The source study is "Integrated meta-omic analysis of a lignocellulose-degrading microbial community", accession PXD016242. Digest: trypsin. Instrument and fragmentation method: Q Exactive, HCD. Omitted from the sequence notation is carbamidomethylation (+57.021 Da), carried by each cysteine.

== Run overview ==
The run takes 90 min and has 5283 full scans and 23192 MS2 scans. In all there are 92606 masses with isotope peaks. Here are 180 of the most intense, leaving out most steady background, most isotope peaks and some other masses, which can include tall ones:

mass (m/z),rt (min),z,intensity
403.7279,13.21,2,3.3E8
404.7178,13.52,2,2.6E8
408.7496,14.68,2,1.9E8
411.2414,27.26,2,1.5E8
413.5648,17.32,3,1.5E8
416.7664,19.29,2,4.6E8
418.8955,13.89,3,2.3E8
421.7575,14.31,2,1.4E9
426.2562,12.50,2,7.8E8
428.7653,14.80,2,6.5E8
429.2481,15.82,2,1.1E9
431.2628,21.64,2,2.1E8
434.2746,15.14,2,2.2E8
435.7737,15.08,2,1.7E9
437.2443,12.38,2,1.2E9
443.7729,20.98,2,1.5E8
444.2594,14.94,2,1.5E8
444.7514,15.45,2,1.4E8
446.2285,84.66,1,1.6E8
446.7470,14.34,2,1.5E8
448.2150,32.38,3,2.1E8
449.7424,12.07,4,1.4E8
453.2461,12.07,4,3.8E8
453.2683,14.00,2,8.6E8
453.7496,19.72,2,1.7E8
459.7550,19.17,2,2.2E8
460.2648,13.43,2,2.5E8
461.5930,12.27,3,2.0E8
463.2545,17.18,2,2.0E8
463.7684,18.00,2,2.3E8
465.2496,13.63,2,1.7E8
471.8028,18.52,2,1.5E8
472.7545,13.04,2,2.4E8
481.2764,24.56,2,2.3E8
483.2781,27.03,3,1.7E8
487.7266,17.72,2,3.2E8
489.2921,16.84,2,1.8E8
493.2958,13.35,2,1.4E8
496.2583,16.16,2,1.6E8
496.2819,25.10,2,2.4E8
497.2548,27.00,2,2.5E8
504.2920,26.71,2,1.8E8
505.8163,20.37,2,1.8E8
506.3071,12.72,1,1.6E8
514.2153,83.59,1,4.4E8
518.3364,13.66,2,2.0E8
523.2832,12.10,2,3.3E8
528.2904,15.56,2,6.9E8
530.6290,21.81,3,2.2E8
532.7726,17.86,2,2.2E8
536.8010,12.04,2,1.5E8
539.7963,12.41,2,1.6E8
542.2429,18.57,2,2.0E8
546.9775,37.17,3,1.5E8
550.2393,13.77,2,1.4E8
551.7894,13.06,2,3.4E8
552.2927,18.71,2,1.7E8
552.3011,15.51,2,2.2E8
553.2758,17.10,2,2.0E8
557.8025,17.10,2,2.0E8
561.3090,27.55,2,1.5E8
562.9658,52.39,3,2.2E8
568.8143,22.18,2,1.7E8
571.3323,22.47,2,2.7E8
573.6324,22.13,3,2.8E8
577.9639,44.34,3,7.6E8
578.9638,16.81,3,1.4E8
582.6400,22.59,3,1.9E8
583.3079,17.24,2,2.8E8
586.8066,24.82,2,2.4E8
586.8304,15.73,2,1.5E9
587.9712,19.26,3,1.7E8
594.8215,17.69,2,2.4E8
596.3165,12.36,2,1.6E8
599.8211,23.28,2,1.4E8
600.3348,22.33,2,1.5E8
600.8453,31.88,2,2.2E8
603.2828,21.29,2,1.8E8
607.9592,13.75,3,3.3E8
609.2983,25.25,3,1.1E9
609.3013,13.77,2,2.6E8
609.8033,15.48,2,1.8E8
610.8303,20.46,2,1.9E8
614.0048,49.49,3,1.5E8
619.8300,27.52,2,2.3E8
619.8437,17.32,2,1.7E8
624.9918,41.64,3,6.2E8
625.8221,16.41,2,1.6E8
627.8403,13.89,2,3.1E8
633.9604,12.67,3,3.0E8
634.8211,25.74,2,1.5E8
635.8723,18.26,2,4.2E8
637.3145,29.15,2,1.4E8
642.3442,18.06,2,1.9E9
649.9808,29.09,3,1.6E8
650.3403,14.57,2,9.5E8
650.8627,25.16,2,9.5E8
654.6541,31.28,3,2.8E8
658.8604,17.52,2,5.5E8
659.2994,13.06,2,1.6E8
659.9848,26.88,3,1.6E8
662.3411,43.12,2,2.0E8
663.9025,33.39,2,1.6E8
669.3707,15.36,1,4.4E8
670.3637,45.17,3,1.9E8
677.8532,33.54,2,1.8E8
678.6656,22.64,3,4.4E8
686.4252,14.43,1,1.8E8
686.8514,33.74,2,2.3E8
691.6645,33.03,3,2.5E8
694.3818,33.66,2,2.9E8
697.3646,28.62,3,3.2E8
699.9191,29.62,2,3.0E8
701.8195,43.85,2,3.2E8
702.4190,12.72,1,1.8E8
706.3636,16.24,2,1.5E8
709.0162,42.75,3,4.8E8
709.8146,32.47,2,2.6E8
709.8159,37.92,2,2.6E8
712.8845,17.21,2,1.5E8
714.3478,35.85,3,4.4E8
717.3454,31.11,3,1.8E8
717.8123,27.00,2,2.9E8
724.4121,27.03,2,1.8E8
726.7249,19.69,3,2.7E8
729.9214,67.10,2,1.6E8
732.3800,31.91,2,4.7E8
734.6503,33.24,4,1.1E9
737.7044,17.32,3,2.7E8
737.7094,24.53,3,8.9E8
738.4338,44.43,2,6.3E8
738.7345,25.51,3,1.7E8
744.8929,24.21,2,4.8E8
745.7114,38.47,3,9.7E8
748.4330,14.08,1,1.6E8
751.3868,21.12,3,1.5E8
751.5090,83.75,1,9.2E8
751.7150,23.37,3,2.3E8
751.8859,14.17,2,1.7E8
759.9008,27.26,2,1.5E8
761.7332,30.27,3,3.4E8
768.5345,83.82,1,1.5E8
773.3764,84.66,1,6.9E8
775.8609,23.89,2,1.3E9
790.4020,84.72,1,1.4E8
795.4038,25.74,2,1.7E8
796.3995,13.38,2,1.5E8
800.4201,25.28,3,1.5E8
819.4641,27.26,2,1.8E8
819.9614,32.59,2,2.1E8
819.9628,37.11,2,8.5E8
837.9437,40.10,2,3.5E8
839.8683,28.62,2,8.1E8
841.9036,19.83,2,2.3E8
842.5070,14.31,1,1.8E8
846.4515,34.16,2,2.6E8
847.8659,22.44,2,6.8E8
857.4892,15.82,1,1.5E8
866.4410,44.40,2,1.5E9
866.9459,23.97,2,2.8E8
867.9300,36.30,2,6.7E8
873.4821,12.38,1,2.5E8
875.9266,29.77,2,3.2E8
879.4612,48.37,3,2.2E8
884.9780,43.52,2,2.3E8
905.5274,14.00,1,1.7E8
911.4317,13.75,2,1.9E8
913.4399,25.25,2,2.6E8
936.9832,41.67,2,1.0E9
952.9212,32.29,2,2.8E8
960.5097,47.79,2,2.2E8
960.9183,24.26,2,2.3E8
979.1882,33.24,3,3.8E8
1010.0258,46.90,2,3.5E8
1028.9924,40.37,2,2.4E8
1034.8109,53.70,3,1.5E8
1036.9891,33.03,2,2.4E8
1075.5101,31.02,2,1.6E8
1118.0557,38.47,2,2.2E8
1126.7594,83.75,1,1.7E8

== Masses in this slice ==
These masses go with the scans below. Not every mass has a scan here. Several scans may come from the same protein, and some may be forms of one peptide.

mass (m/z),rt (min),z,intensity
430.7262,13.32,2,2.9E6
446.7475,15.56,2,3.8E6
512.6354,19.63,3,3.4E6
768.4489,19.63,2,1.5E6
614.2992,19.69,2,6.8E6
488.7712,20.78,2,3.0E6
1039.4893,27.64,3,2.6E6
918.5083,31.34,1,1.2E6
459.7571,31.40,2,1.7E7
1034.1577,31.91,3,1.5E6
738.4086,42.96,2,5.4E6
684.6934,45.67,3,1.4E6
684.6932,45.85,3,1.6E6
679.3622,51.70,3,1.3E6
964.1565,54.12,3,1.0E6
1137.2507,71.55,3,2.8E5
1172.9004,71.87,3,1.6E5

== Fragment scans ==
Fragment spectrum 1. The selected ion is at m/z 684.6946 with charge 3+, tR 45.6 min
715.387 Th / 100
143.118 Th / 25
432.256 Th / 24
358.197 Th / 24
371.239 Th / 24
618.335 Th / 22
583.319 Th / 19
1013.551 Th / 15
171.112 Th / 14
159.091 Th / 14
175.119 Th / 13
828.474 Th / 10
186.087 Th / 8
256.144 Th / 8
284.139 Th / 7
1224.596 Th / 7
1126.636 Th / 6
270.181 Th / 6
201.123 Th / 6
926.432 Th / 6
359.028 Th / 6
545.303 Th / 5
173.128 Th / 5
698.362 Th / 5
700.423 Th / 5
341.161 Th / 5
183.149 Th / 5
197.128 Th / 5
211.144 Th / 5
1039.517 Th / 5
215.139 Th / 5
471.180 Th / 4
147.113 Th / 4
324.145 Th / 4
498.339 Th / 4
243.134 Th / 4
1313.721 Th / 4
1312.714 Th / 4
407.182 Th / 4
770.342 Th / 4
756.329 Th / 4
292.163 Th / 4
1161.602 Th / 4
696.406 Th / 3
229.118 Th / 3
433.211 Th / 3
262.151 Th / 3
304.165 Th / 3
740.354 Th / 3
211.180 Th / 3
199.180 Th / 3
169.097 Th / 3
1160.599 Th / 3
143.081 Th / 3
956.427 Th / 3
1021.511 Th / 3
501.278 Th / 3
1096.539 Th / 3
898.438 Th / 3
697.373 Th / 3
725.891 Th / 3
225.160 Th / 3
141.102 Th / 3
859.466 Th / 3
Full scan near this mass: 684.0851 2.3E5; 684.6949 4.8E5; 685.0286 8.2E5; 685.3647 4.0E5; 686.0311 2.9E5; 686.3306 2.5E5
Likeliest peptide: GIVWM(ox)HWLGQLPWGLSR
Match probability: 0.99
Fragment assignments:
143.118  a2
159.091  W immonium
171.112  b2
173.128  int. LS-CO
175.119  y1
183.149  int. LP-CO
186.087  int. GQ
201.123  int. LS
211.144  int. LP
256.144  int. PW-CO
262.151  y2
270.181  b3
284.139  int. PW
324.145  int. HW
341.161  int. PWG
358.197  y6(2+)
432.256  y4
471.180  int. WM(ox)H
618.335  y5
697.373  y6-H2O
698.362  y6-NH3
715.387  y6
740.354  b6
828.474  y7
898.438  a7
926.432  b7
1013.551  y9
1021.511  b8-H2O
1039.517  b8
1096.539  b9
1126.636  y10
1160.599  b10-CH4SO
1161.602  b10-CH4SO 13C
1224.596  b10
1312.714  y11
1313.721  y11 13C

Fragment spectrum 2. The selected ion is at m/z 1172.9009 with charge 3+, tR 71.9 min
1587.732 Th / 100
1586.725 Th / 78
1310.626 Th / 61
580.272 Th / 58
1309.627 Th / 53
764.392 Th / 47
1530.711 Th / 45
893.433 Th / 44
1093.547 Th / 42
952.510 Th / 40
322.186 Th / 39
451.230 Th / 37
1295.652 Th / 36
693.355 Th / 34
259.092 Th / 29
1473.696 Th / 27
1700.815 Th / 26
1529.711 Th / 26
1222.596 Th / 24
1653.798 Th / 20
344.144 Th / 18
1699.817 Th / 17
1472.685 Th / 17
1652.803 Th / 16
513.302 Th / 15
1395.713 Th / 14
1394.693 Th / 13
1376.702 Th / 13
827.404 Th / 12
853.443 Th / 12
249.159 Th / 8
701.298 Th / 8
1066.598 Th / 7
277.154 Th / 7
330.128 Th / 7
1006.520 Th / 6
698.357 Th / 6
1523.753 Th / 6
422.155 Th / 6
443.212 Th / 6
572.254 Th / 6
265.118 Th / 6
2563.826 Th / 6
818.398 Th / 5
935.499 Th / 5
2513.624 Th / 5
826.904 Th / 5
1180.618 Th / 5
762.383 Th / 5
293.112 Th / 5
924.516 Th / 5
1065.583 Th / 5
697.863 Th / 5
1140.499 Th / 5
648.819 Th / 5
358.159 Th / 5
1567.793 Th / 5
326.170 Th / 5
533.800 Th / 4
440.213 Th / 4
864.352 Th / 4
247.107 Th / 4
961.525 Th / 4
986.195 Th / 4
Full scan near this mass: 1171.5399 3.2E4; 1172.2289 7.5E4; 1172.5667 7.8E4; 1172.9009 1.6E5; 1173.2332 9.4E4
Likeliest peptide: LIGTQGGPEVLDDVEEYLGGYSESLEALEEFR selected as M+2
Match probability: 0.99
Fragment assignments:
249.159  int. YL-CO
259.092  int. EE
265.118  int. EY-CO
277.154  int. YL
293.112  int. EY
322.186  y2
326.170  int. PEV
330.128  int. DDV
344.144  int. LDD
358.159  int. VEE
422.155  int. EEY
443.212  int. VLDD
451.230  y3
513.302  b5
580.272  y4
693.355  y5
764.392  y6
853.443  b9
893.433  y7
924.516  a10
952.510  b10
1006.520  y8
1065.583  b11
1093.547  y9
1180.618  b12
1222.596  y10
1295.652  b13
1309.627  y11
1310.626  y11 13C
1376.702  b14-H2O
1472.685  y12
1473.696  y12 13C
1523.753  b15
1529.711  y13
1530.711  y13 13C
1586.725  y14
1587.732  y14 13C
1652.803  b16
1653.798  b16 13C
1699.817  y15
1700.815  y15 13C

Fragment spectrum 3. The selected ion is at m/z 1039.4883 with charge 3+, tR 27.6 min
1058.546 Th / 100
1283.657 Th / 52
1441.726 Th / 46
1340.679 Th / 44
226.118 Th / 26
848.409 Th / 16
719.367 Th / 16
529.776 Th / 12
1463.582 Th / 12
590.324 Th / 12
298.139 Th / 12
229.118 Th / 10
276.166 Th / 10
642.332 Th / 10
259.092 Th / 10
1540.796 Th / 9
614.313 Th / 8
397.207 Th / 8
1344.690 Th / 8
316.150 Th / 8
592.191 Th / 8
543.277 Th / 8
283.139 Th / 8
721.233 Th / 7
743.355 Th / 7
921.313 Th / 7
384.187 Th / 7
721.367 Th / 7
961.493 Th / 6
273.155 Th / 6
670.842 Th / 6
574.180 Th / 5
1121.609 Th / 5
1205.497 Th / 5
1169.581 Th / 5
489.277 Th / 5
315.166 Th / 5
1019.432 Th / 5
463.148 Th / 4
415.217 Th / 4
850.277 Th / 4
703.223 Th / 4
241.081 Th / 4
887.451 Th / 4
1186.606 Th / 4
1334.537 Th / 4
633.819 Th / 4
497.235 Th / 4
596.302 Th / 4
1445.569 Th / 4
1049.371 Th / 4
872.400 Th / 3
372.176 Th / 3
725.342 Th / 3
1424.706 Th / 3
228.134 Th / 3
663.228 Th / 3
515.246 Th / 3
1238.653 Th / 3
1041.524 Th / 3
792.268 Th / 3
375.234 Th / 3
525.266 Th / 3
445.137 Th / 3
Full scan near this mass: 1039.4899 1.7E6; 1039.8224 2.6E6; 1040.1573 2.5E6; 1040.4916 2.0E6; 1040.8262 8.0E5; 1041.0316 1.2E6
Likeliest peptide: VESVQAEEM(ox)GEEELVTGPQPLEETNVTR
Match probability: 0.99
Fragment assignments:
226.118  int. PQ
228.134  int. VQ
229.118  b2
241.081  int. EE-H2O
259.092  int. EE
276.166  y2
283.139  int. GPQ
298.139  b3-H2O
315.166  int. SVQ
316.150  b3
372.176  int. EEL
375.234  y3
384.187  int. TGPQ
397.207  b4-H2O
415.217  b4
463.148  int. EEM(ox)G
489.277  y4
525.266  b5-H2O
529.776  y9(2+)
543.277  b5
590.324  y5
596.302  b6-H2O
614.313  b6
633.819  y11-NH3(2+)
642.332  y11(2+)
670.842  y12(2+)
719.367  y6
721.367  y13(2+)
725.342  b7-H2O
743.355  b7
848.409  y7
872.400  b8
961.493  y8
1019.432  b9
1041.524  y9-NH3
1058.546  y9
1169.581  y10-NH3
1186.606  y10
1205.497  b11
1283.657  y11
1334.537  b12
1340.679  y12
1424.706  y13-NH3
1441.726  y13
1445.569  b13-H2O
1463.582  b13
1540.796  y14

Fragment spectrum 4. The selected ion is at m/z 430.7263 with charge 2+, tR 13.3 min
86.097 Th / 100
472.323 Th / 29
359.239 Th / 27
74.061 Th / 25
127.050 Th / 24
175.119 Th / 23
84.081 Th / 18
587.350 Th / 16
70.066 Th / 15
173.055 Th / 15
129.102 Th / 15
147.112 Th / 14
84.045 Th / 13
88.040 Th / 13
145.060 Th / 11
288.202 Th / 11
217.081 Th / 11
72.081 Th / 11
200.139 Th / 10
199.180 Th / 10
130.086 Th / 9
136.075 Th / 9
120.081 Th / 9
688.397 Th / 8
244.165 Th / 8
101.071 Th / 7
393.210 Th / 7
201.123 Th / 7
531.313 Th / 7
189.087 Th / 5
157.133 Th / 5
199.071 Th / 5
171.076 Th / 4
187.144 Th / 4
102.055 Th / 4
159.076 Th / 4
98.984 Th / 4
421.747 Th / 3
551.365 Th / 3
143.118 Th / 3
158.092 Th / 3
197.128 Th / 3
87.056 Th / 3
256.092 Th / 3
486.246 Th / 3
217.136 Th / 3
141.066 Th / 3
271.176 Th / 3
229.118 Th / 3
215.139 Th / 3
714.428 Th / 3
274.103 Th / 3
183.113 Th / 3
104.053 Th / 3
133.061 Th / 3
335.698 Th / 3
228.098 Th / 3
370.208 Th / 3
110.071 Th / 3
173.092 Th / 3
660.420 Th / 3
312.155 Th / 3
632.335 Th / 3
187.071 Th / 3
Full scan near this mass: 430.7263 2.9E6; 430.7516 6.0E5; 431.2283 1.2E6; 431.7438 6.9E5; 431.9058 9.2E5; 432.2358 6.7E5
Likeliest peptide: GDTDLALR
Match probability: 0.95
Fragment assignments:
74.061  T immonium
86.097  L/I immonium
88.040  D immonium
145.060  a2
158.092  y1-NH3
173.055  b2
175.119  y1
189.087  int. DT-CO
199.071  int. DT-H2O
201.123  int. DL-CO
217.081  int. DT
229.118  int. DL
256.092  b3-H2O
271.176  y2-NH3
274.103  b3
288.202  y2
335.698  y6-H2O(2+)
359.239  y3
393.210  y7-H2O(2+)
472.323  y4
587.350  y5
688.397  y6

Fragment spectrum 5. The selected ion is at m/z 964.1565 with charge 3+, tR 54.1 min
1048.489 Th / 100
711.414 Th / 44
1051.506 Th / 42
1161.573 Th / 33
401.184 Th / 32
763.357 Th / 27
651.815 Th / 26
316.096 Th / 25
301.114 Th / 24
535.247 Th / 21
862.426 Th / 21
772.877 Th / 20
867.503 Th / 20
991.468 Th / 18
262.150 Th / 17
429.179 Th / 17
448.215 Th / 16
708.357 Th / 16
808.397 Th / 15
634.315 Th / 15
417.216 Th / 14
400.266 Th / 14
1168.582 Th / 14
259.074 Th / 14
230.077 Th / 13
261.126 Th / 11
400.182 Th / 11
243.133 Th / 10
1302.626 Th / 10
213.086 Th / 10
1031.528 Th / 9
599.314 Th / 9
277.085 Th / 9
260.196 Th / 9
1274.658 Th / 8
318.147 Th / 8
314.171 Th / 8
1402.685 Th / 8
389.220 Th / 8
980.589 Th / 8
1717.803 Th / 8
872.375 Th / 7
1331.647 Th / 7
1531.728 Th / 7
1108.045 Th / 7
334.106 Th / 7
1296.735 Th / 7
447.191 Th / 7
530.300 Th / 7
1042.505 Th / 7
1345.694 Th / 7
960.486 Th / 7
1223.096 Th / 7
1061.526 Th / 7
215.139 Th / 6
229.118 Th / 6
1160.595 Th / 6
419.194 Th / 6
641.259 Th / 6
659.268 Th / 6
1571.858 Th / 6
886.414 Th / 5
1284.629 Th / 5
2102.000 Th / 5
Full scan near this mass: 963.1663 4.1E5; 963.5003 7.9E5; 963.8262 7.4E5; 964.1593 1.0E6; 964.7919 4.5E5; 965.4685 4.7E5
Likeliest peptide: IM(ox)GVIDKGDVEELEALLGEVEVSGESR selected as M+1
Match probability: 0.99
Fragment assignments:
215.139  int. EL-CO
229.118  int. ID
243.133  int. EL
261.126  b2
262.150  y2
314.171  int. LEA
318.147  b3
389.220  a4
417.216  b4
448.215  y4
530.300  b5
535.247  y5
634.315  y6
651.815  b12(2+)
708.357  b13(2+)
763.357  y7
772.877  b14(2+)
808.397  b15(2+)
862.426  y8
991.468  y9
1048.489  y10
1161.573  y11
1274.658  y12
1302.626  b12
1345.694  y13

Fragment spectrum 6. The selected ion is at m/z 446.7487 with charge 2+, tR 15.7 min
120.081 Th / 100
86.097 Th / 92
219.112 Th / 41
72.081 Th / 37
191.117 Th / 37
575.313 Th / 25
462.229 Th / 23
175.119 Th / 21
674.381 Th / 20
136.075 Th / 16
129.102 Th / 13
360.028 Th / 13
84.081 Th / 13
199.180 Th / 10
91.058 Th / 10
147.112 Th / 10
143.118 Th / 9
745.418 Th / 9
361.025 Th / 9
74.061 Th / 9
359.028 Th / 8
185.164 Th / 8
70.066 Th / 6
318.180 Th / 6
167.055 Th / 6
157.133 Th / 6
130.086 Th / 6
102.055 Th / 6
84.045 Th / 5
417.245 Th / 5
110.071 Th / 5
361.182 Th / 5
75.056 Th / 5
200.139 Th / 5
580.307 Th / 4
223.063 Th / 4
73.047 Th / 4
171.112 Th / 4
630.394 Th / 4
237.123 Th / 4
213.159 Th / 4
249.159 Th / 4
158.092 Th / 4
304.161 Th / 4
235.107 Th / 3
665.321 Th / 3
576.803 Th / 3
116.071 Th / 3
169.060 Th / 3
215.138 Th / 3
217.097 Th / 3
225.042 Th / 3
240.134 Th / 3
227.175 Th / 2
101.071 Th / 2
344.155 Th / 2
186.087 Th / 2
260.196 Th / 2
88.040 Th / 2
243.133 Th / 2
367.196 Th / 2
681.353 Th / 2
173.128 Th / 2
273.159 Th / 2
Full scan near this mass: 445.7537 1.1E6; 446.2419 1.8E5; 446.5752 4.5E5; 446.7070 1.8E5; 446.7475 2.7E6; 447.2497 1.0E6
Likeliest peptide: FAVLTGER
Match probability: 0.99
Fragment assignments:
72.081  V immonium
74.061  T immonium
84.045  E-H2O immonium
86.097  L/I immonium
102.055  E immonium
120.081  F immonium
143.118  int. AV-CO
158.092  y1-NH3
171.112  int. AV
175.119  y1
185.164  int. VL-CO
191.117  a2
213.159  int. VL
215.138  int. LT
219.112  b2
304.161  y2
318.180  b3
344.155  y3-NH3
361.182  y3
462.229  y4
575.313  y5
674.381  y6
745.418  y7

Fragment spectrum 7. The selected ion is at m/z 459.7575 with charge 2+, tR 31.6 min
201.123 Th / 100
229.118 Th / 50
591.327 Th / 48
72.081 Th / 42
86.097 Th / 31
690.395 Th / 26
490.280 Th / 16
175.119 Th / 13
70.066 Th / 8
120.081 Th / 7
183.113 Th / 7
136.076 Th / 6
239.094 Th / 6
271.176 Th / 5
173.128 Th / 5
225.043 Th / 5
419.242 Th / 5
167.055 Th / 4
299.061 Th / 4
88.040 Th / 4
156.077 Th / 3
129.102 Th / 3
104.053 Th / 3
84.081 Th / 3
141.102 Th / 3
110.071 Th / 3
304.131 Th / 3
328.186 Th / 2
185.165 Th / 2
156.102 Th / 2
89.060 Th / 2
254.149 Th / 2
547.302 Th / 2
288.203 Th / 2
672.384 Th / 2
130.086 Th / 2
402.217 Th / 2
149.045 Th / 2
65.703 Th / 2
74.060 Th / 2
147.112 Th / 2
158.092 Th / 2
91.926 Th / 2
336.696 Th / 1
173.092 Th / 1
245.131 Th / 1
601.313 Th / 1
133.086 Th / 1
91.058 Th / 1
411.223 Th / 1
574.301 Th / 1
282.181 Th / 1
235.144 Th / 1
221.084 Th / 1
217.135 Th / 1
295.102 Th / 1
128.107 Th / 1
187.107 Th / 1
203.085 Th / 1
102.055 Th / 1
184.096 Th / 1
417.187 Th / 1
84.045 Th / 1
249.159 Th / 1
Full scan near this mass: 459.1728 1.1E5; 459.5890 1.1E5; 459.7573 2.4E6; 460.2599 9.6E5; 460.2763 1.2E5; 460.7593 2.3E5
Likeliest peptide: DLVTAMLR
Match probability: 0.99
Fragment assignments:
72.081  V immonium
74.060  T immonium
86.097  L/I immonium
88.040  a1
104.053  M immonium
158.092  y1-NH3
173.092  int. TA
175.119  y1
201.123  a2
203.085  int. AM
217.135  int. ML-CO
229.118  b2
245.131  int. ML
271.176  y2-NH3
288.203  y2
304.131  int. TAM
328.186  b3
336.696  y6-H2O(2+)
402.217  y3-NH3
411.223  b4-H2O
419.242  y3
490.280  y4
574.301  y5-NH3
591.327  y5
672.384  y6-H2O
690.395  y6

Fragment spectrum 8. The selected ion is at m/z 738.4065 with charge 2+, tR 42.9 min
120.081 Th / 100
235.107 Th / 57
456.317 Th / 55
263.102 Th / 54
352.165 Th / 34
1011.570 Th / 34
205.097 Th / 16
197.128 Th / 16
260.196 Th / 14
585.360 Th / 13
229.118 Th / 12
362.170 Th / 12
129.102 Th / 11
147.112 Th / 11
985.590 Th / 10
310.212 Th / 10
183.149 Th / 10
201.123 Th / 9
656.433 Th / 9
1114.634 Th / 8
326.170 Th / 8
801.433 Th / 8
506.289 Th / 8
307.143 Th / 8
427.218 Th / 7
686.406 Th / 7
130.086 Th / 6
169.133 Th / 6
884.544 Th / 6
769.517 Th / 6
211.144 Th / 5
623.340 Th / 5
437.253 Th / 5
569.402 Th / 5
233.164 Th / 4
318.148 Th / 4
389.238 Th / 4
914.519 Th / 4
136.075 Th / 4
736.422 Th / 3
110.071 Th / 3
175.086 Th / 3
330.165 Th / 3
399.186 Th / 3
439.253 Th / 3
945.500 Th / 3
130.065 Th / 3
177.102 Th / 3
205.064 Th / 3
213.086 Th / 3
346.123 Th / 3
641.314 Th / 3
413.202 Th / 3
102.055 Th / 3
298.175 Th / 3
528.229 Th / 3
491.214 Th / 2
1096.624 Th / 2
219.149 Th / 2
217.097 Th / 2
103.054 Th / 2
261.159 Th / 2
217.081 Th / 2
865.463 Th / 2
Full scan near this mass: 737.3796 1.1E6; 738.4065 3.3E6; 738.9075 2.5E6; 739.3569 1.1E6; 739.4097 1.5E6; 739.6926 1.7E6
Likeliest peptide: FGFLPIDTPVIEK
Match probability: 0.85
Competing matches: none of these [0.15]
Fragment assignments:
102.055  E immonium
120.081  F immonium
129.102  y1-H2O
130.086  y1-NH3
147.112  y1
177.102  a2
205.097  b2
298.175  int. TPV
310.212  int. PVI
326.170  int. PID
330.165  int. IDT
352.165  b3
389.238  y3
413.202  int. DTPV
427.218  int. PIDT
439.253  int. LPID
506.289  y9(2+)
585.360  y5
623.340  int. PIDTPV
686.406  y6
801.433  y7
914.519  y8
1011.570  y9

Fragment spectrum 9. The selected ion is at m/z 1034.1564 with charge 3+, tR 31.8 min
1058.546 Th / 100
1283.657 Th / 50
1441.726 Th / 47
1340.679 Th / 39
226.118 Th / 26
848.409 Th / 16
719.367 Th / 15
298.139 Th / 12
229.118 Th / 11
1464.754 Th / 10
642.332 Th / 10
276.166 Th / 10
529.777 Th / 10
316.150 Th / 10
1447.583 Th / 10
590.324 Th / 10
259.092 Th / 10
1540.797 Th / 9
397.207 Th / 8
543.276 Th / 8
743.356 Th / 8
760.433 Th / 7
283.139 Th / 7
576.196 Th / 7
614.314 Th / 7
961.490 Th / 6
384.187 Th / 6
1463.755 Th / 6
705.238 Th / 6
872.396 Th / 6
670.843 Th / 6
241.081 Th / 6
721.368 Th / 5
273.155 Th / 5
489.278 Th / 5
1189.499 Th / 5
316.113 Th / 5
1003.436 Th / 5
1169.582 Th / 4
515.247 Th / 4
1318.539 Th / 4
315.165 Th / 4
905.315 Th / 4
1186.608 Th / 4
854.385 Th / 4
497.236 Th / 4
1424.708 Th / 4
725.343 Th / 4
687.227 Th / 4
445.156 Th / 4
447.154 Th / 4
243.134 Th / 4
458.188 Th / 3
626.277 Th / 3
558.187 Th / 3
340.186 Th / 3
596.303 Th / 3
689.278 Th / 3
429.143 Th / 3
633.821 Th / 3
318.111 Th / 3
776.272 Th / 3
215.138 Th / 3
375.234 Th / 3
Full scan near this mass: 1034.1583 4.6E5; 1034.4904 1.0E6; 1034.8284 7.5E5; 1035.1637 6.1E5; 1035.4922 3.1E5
Against scan 3, the neutral mass is about 16.00 Da lighter. Shared peaks include that scan's y10, y11, y11(2+), y12, y12(2+), y13, y13(2+) and y14. Moved by the same mass: scan 3's b9 to 1003.436, b11 to 1189.499, b12 to 1318.539, b13 to 1447.583.
Likeliest peptide: VESVQAEEMGEEELVTGPQPLEETNVTR
Match probability: 0.99
Fragment assignments:
215.138  int. EL-CO
226.118  int. PQ
229.118  b2
241.081  int. EE-H2O
243.134  int. EL
259.092  int. EE
276.166  y2
283.139  int. GPQ
298.139  b3-H2O
315.165  int. SVQ
316.113  int. GEE
316.150  b3
318.111  int. EMG
340.186  int. PLE
375.234  y3
384.187  int. TGPQ
397.207  b4-H2O
445.156  int. GEEE
447.154  int. EEMG
458.188  int. QAEE
489.278  y4
529.777  y9(2+)
543.276  b5
590.324  y5
596.303  b6-H2O
614.314  b6
633.821  y11-NH3(2+)
642.332  y11(2+)
670.843  y12(2+)
719.367  y6
721.368  y13(2+)
725.343  b7-H2O
743.356  b7
848.409  y7
854.385  b8-H2O
872.396  b8
961.490  y8
1003.436  b9
1058.546  y9
1169.582  y10-NH3
1186.608  y10
1189.499  b11
1283.657  y11
1318.539  b12
1340.679  y12
1424.708  y13-NH3
1441.726  y13
1447.583  b13
1540.797  y14

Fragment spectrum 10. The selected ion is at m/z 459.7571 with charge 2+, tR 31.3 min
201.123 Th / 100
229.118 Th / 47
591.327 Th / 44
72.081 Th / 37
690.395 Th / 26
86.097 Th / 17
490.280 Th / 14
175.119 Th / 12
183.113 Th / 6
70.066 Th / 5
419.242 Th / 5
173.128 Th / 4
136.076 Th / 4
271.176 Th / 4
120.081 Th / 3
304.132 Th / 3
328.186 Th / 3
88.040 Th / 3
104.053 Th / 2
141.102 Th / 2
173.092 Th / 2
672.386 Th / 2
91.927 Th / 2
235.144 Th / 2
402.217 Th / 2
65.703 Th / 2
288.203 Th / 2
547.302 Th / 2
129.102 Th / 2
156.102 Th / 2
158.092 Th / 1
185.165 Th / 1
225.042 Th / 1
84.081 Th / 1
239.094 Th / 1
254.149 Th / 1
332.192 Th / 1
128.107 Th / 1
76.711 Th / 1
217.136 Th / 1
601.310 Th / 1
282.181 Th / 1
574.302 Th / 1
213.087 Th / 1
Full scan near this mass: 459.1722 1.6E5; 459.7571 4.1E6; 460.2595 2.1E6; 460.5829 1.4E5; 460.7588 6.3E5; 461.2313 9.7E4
The same precursor as scan 7 and at about the same time. Shared peaks include scan 7's b2, b3, y1, y2, y3, y4, y5 and y6.
Likeliest peptide: DLVTAMLR
Match probability: 0.99
Fragment assignments:
72.081  V immonium
86.097  L/I immonium
88.040  a1
104.053  M immonium
158.092  y1-NH3
173.092  int. TA
175.119  y1
201.123  a2
229.118  b2
271.176  y2-NH3
288.203  y2
304.132  int. TAM
328.186  b3
402.217  y3-NH3
419.242  y3
490.280  y4
574.302  y5-NH3
591.327  y5
672.386  y6-H2O
690.395  y6

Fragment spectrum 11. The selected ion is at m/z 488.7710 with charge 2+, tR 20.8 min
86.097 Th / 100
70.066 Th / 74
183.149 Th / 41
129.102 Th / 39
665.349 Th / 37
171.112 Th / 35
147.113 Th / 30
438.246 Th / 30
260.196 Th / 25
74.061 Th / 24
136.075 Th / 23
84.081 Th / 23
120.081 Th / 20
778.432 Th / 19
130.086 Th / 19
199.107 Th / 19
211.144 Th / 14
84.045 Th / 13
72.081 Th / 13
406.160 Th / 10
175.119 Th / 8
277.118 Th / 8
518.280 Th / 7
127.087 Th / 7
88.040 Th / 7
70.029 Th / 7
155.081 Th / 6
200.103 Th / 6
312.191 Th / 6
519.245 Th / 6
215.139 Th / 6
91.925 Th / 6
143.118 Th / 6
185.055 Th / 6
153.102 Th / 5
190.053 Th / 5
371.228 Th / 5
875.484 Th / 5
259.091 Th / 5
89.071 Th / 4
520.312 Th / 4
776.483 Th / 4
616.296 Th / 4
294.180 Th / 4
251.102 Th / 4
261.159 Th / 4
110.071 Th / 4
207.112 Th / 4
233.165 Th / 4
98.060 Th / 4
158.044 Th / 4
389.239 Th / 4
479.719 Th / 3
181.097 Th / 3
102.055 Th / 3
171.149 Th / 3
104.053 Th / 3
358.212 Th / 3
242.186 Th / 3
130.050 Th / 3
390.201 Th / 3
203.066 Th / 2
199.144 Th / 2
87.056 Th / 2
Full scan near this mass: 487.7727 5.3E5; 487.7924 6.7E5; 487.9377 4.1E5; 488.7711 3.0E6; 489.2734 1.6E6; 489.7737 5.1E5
Likeliest peptide: TPIFEELK
Match probability: 0.99
Fragment assignments:
70.066  P immonium
74.061  a1
84.045  E-H2O immonium
84.081  K-NH3 immonium
86.097  L/I immonium
102.055  E immonium
120.081  F immonium
129.102  y1-H2O
130.086  y1-NH3
147.113  y1
171.112  a2
181.097  b2-H2O
183.149  int. PI-CO
199.107  b2
211.144  int. PI
233.165  int. IF-CO
242.186  y2-H2O
259.091  int. EE
260.196  y2
261.159  int. IF
277.118  int. FE
294.180  b3-H2O
312.191  b3
358.212  int. PIF
371.228  y3-H2O
389.239  y3
390.201  int. IFE
406.160  int. FEE
438.246  y7(2+)
518.280  y4
519.245  int. IFEE
616.296  int. PIFEE
665.349  y5
778.432  y6
875.484  y7

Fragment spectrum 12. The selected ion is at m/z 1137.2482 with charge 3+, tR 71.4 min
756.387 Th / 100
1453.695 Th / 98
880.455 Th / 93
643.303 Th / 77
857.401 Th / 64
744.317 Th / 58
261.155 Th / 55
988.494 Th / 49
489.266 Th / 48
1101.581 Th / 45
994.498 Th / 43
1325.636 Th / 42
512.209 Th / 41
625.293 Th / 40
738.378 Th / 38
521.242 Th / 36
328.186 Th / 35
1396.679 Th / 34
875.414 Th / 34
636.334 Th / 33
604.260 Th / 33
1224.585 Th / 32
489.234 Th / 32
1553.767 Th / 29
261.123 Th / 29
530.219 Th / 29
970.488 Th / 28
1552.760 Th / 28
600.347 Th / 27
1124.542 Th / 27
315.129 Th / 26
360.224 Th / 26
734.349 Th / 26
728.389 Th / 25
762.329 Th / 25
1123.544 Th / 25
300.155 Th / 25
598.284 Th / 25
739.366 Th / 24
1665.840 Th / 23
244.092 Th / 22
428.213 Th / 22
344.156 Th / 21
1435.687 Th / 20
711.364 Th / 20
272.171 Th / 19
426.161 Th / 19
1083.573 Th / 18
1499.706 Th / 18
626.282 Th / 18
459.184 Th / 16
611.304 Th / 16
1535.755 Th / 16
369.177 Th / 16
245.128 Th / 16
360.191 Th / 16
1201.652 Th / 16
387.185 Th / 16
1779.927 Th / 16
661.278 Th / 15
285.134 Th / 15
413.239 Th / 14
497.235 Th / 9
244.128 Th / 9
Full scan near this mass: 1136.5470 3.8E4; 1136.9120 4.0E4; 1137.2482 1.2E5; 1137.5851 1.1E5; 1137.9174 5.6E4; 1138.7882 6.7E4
Likeliest peptide: SQQDALLPYVEDGTIILVGATTENPFFEVNK selected as M+1
Match probability: 0.99
Fragment assignments:
244.092  int. QD
244.128  y2-NH3
245.128  int. PF
261.123  int. PY
261.155  y2
300.155  int. DAL
315.129  int. QDA
344.156  b3
360.191  int. PYV
360.224  y3
387.185  int. DGTI
413.239  int. DALL
428.213  int. QDAL
459.184  b4
489.234  int. PYVE
489.266  y4
512.209  b5-H2O
521.242  int. PFFE
530.219  b5
604.260  int. PYVED
625.293  b6-H2O
626.282  b6-NH3
636.334  y5
643.303  b6
661.278  int. PYVEDG
728.389  a7
734.349  int. PFFEVN
738.378  b7-H2O
739.366  b7-NH3
756.387  b7
880.455  y7
994.498  y8
1123.544  y9
1124.542  y9 13C
1224.585  y10
1325.636  y11
1396.679  y12
1435.687  y13-H2O
1453.695  y13
1499.706  b14-H2O
1552.760  y14
1553.767  y14 13C
1665.840  y15

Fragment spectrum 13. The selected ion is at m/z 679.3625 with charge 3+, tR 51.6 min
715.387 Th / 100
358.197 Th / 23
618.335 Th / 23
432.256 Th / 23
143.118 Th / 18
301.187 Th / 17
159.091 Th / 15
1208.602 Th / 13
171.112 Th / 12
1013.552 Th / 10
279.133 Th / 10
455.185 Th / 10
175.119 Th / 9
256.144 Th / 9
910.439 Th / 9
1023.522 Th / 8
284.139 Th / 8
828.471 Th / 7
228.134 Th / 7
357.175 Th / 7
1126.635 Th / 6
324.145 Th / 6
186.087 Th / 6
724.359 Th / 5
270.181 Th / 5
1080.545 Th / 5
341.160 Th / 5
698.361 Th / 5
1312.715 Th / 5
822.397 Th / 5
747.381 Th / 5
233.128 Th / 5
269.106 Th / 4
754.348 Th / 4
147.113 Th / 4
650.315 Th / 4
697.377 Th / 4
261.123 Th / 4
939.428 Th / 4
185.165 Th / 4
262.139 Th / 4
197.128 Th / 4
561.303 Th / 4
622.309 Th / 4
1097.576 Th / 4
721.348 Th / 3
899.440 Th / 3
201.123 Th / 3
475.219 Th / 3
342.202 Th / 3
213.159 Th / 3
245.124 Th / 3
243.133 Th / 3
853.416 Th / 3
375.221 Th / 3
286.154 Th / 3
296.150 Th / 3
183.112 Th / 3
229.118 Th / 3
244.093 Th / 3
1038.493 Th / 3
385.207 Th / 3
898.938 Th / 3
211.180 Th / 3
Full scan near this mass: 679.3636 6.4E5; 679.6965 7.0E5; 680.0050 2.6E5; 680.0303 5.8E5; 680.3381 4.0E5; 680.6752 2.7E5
Compared with scan 1, this peptide measures about 16.00 Da lighter. Shared peaks include scan 1's y4, y5, y6, y6(2+), y7, y9, y10 and y11. Moved by the same mass: scan 1's b6 to 724.359, b7 to 910.439, b8 to 1023.522, b9 to 1080.545, b10 to 1208.602.
Likeliest peptide: GIVWMHWLGQLPWGLSR
Match probability: 0.99
Fragment assignments:
143.118  a2
159.091  W immonium
171.112  b2
175.119  y1
183.112  int. LS-H2O
185.165  int. IV-CO
186.087  int. GQ
201.123  int. LS
213.159  int. IV
245.124  y2-NH3
256.144  int. PW-CO
269.106  int. MH
270.181  b3
284.139  int. PW
286.154  int. VW
296.150  int. HW-CO
324.145  int. HW
341.160  int. PWG
358.197  y6(2+)
432.256  y4
455.185  int. WMH
618.335  y5
697.377  y6-H2O
698.361  y6-NH3
715.387  y6
724.359  b6
828.471  y7
910.439  b7
1013.552  y9
1023.522  b8
1080.545  b9
1126.635  y10
1208.602  b10
1312.715  y11
Another precursor seems to contribute: LNEVPYVDM(ox)TLWWLDK (3+, m/z 680.00): y1 147.113, b2 228.134, y2 262.139, b3 357.175, y3 375.221, y4 561.303, y5 747.381

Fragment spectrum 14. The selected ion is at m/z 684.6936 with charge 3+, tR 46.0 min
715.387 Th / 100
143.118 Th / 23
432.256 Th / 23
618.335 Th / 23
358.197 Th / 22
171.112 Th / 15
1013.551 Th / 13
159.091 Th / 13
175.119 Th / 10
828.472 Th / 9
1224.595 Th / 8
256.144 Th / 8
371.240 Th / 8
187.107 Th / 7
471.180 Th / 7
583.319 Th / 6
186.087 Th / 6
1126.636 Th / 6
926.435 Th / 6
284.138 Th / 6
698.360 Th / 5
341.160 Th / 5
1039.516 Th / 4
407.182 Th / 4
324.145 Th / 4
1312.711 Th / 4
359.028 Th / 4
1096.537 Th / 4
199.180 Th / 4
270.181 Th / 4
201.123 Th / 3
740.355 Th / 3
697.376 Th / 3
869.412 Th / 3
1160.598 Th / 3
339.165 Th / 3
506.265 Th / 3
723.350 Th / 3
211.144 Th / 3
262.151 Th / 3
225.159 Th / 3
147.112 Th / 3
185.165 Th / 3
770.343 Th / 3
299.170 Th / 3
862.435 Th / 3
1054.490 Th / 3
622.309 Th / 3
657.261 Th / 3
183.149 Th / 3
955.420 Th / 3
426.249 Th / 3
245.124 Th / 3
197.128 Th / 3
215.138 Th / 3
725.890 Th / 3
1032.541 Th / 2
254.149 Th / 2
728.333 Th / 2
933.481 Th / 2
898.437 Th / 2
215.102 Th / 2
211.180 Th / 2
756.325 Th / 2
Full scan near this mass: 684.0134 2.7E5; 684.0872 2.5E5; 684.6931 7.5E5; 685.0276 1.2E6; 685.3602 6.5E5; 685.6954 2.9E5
Same precursor as scan 1 and at about the same time. Recurring here: scan 1's y4, y5, y6, y6(2+), y7, y9, y10 and y11.
Likeliest peptide: GIVWM(ox)HWLGQLPWGLSR
Match probability: 0.99
Fragment assignments:
143.118  a2
159.091  W immonium
171.112  b2
175.119  y1
183.149  int. LP-CO
186.087  int. GQ
201.123  int. LS
211.144  int. LP
245.124  y2-NH3
256.144  int. PW-CO
262.151  y2
270.181  b3
284.138  int. PW
299.170  int. LGQ
324.145  int. HW
341.160  int. PWG
358.197  y6(2+)
432.256  y4
471.180  int. WM(ox)H
618.335  y5
657.261  int. WM(ox)HW
697.376  y6-H2O
698.360  y6-NH3
715.387  y6
740.355  b6
828.472  y7
862.435  b7-CH4SO
898.437  a7
926.435  b7
1013.551  y9
1032.541  b9-CH4SO
1039.516  b8
1096.537  b9
1126.636  y10
1160.598  b10-CH4SO
1224.595  b10
1312.711  y11

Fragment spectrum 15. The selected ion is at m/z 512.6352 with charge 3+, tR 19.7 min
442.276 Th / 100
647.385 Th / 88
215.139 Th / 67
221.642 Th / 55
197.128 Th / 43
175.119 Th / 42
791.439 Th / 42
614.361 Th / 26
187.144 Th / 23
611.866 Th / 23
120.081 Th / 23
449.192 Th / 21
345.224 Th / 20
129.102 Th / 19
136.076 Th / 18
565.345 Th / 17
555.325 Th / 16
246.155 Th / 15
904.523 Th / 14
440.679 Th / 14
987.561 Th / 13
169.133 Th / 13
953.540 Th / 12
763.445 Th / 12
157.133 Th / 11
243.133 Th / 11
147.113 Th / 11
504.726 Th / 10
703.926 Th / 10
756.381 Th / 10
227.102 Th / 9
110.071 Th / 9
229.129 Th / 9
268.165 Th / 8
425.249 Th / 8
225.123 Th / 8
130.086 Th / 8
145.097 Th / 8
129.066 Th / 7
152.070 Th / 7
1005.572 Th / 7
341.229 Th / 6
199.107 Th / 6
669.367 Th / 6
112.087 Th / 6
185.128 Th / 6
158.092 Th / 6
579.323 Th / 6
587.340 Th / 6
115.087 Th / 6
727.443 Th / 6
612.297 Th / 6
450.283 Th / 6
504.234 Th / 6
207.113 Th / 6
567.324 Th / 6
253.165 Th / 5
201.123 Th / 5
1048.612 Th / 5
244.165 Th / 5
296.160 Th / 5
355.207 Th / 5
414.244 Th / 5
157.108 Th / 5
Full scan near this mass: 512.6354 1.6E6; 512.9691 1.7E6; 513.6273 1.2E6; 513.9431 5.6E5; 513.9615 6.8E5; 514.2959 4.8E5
Likeliest peptide: ELALRPELTAPVAR
Match probability: 0.99
Fragment assignments:
112.087  R-NH3 immonium
157.108  y1-H2O
157.133  int. LA-CO
158.092  y1-NH3
169.133  int. PV-CO
175.119  y1
185.128  int. LA
197.128  int. PV
199.107  int. PE-CO
215.139  a2
221.642  y4(2+)
225.123  b2-H2O
227.102  int. PE
229.129  y2-NH3
243.133  b2
246.155  y2
268.165  int. APV
296.160  b3-H2O
341.229  int. ALR
345.224  y3
425.249  y4-NH3
442.276  y4
555.325  y10(2+)
565.345  b5-H2O
587.340  b11-H2O(2+)
611.866  y11(2+)
614.361  y6
647.385  y12(2+)
703.926  y13(2+)
727.443  y7
791.439  b7-H2O
904.523  b8-H2O
953.540  y9
1005.572  b9-H2O

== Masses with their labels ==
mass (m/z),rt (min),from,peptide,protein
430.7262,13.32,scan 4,GDTDLALR,hisS
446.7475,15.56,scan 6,FAVLTGER,hisS
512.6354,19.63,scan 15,ELALRPELTAPVAR,hisS
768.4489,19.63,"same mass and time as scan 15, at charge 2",ELALRPELTAPVAR,hisS
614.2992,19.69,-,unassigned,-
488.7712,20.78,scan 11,TPIFEELK,hisS
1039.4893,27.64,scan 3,VESVQAEEM(ox)GEEELVTGPQPLEETNVTR,PTS system fructose/mannose-specific IIC component (B5Y675)
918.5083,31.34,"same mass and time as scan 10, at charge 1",DLVTAMLR,PTS system fructose/mannose-specific IIC component (B5Y675)
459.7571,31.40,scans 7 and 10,DLVTAMLR,PTS system fructose/mannose-specific IIC component (B5Y675)
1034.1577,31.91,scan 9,VESVQAEEMGEEELVTGPQPLEETNVTR,PTS system fructose/mannose-specific IIC component (B5Y675)
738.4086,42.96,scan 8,FGFLPIDTPVIEK,hisS
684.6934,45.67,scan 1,GIVWM(ox)HWLGQLPWGLSR,PTS system fructose/mannose-specific IIC component (B5Y675)
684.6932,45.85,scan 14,GIVWM(ox)HWLGQLPWGLSR,PTS system fructose/mannose-specific IIC component (B5Y675)
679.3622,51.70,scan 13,GIVWMHWLGQLPWGLSR,PTS system fructose/mannose-specific IIC component (B5Y675)
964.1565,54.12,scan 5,IM(ox)GVIDKGDVEELEALLGEVEVSGESR selected as M+1,hisS
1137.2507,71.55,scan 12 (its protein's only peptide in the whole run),SQQDALLPYVEDGTIILVGATTENPFFEVNK selected as M+1,Replication-associated recombination protein A (A3DD23) (rests on one peptide)
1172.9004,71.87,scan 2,LIGTQGGPEVLDDVEEYLGGYSESLEALEEFR selected as M+2,hisS

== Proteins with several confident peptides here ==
- Scans 1, 3, 7, 9, 10, 13 and 14: 3 peptides of PTS system fructose/mannose-specific IIC component (COPRO5265_1497, B5Y675, Coprothermobacter proteolyticus). These scans cover residues 140-156, 252-279 and 281-288 of its 544 residues.
- Scans 2, 5, 6, 11 and 15: 5 peptides of Histidine--tRNA ligase (hisS, O26346, Methanothermobacter thermautotrophicus). These scans cover residues 41-48, 72-85, 182-208, 214-245 and 385-392 of its 425 residues.
- Scans 4 and 8: 2 peptides of Histidine--tRNA ligase (hisS, A0A1H3BG48, Tepidimicrobium xylanilyticum). These scans cover residues 39-51 and 73-80 of its 439 residues.